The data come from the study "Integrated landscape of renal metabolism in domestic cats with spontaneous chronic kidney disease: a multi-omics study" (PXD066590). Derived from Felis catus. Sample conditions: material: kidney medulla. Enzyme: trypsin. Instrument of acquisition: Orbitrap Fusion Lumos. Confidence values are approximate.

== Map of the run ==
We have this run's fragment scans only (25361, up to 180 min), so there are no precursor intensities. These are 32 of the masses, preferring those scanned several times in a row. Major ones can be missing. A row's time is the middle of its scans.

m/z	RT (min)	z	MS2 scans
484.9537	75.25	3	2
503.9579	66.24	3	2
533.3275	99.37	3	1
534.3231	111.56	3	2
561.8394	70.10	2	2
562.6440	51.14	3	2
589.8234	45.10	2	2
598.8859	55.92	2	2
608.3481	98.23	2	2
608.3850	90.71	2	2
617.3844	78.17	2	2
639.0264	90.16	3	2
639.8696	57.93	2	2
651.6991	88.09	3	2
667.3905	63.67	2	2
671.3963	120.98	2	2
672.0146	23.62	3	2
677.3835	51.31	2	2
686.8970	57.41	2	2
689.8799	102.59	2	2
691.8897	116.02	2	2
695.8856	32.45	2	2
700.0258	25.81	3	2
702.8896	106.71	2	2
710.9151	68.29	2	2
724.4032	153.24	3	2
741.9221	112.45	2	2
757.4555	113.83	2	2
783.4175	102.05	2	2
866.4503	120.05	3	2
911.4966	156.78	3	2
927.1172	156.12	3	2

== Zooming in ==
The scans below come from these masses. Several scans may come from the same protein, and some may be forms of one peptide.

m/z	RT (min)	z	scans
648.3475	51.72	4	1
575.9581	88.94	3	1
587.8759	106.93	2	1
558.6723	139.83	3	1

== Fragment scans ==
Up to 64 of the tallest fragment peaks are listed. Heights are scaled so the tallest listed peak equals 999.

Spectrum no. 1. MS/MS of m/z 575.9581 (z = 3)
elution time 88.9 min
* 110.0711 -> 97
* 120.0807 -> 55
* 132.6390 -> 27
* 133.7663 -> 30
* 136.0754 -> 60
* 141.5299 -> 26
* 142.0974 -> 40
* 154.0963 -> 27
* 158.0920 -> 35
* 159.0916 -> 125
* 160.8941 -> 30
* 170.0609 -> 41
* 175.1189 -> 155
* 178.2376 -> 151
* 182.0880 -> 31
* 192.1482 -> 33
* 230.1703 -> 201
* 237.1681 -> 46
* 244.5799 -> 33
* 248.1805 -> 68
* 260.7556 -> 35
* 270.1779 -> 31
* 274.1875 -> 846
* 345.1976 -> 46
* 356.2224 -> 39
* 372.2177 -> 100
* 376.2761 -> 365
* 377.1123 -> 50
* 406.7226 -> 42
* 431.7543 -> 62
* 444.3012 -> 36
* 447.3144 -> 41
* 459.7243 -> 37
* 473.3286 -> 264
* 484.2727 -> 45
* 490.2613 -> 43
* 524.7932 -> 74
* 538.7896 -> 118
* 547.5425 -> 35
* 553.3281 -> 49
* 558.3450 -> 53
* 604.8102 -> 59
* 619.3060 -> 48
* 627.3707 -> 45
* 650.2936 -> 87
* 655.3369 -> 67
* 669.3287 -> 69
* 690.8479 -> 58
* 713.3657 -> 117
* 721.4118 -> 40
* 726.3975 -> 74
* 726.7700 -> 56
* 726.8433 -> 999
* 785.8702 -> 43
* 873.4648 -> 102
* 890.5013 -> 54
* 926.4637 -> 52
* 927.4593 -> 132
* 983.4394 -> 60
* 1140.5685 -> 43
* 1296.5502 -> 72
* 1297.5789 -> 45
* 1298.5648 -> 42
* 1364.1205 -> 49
Sequence: [TMT6plex]-DRLEFWC[Carbamidomethyl]TDVR, probability 99%
Source protein: 26S proteasome non-ATPase regulatory subunit 13 (PSMD13, A0ABI7W4U7)
Assigned peaks: immonium F (120.0807), y1-NH3 (158.0920), immonium W (159.0916), y1 (175.1189), intact tag (230.1703), y2 (274.1875), b1 (345.1976), b4(2+) (372.2177), C[Carbamidomethyl]TD internal (377.1123), b2-NH3 (484.2727), y4 (490.2613), b6(2+) (538.7896), y5 (650.2936), b8(2+) (669.3287), b4-NH3 (726.3975), b9(2+) (726.8433), b5-NH3 (873.4648), b5 (890.5013), y7 (983.4394)

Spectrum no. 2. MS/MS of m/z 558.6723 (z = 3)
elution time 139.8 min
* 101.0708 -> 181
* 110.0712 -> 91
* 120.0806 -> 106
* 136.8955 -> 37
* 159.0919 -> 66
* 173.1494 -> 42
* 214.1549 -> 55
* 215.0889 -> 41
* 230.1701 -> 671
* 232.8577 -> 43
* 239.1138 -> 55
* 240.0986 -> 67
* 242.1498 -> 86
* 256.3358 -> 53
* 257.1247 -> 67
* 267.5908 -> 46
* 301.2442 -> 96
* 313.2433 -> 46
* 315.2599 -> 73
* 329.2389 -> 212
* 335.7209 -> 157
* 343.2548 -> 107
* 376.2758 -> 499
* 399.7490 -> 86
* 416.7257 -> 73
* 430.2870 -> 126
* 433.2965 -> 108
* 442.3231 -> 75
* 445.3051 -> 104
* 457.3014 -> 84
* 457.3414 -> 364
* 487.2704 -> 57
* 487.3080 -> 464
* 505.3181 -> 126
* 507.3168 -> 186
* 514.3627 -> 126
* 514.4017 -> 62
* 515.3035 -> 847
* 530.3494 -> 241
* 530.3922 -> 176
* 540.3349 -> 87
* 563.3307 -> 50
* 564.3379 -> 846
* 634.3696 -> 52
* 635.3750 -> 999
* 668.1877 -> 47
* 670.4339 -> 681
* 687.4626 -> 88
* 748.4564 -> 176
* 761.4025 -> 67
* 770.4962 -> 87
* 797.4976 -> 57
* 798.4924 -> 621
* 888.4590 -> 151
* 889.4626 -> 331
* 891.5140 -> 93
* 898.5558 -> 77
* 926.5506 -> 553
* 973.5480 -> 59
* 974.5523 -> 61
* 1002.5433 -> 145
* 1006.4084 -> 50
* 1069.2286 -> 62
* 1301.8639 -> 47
Sequence: [TMT6plex]-VLDLQQIAGMK[TMT6plex], probability 99%
Source protein: 26S proteasome non-ATPase regulatory subunit 13 (PSMD13, A0ABI7W4U7)
Assigned peaks: immonium Q (101.0708), LQ-CO internal (214.1549), intact tag (230.1701), LQ internal (242.1498), QQ internal (257.1247), a1 (301.2442), b1 (329.2389), y1 (376.2758), b2 (442.3231), y2 (507.3168), y3 (564.3379), y4 (635.3750), b4 (670.4339), y5 (748.4564), a5 (770.4962), b5 (798.4924), a6 (898.5558), b6 (926.5506)

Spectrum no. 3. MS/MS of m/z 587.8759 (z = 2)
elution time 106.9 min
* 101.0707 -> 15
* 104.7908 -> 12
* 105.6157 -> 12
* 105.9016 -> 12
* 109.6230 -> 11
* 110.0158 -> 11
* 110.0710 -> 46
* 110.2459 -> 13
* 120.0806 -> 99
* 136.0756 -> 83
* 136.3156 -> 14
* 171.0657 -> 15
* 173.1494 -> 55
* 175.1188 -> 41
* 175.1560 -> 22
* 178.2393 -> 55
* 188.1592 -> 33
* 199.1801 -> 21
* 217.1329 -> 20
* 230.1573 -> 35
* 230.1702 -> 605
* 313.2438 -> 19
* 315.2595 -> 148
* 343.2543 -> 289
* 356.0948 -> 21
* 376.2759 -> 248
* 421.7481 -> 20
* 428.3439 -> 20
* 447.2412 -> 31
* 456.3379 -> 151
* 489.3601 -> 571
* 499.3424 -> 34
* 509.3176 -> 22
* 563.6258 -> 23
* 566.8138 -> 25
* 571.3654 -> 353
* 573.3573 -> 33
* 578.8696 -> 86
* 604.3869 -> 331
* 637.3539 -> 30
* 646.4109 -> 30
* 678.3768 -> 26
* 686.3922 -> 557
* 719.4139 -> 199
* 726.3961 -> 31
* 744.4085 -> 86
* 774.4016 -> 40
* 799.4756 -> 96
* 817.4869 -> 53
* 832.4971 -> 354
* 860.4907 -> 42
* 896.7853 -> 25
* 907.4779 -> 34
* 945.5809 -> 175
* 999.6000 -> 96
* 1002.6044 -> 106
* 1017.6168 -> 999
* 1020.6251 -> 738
Sequence: unidentified

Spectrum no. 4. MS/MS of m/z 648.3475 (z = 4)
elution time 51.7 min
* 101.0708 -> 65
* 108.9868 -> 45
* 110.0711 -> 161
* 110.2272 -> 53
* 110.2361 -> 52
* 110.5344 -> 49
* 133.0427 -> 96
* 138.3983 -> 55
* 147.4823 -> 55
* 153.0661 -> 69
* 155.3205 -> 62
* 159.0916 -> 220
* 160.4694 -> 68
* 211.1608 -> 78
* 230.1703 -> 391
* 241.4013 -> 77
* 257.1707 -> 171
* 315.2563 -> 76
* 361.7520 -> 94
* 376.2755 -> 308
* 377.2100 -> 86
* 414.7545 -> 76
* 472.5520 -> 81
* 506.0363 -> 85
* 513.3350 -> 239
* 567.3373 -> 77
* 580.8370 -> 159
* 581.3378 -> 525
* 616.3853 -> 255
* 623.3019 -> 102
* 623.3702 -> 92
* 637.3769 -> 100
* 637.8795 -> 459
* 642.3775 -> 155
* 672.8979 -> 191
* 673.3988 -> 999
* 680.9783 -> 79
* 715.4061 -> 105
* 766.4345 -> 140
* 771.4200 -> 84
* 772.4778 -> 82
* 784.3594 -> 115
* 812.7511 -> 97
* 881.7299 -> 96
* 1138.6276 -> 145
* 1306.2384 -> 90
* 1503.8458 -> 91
Sequence: [TMT6plex]-K[TMT6plex]YPNAELAWC[Carbamidomethyl]QEEHK[TMT6plex], probability 99%
Source protein: 2-oxoglutarate dehydrogenase complex component E1 (OGDH, A0ABI7XT75)
Assigned peaks: immonium Q (101.0708), immonium H (110.0711), immonium C(cam) (133.0427), immonium W (159.0916), intact tag (230.1703), y2(2+) (257.1707), y1 (376.2755), y4-H2O(2+) (377.2100), y2 (513.3350), b6(2+) (581.3378), y7(2+) (623.3019), b7(2+) (637.8795), y3 (642.3775), b8(2+) (673.3988), b9(2+) (766.4345), y4 (771.4200)

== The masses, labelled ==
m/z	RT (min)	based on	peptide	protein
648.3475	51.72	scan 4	[TMT6plex]-K[TMT6plex]YPNAELAWC[Carbamidomethyl]QEEHK[TMT6plex]	OGDH
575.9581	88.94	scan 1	[TMT6plex]-DRLEFWC[Carbamidomethyl]TDVR	PSMD13
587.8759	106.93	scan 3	no label	-
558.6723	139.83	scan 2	[TMT6plex]-VLDLQQIAGMK[TMT6plex]	PSMD13

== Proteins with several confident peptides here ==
- Scans 1 and 2: 2 peptides of 26S proteasome non-ATPase regulatory subunit 13 (PSMD13, A0ABI7W4U7). These scans cover residues 340-361 of its 376 residues.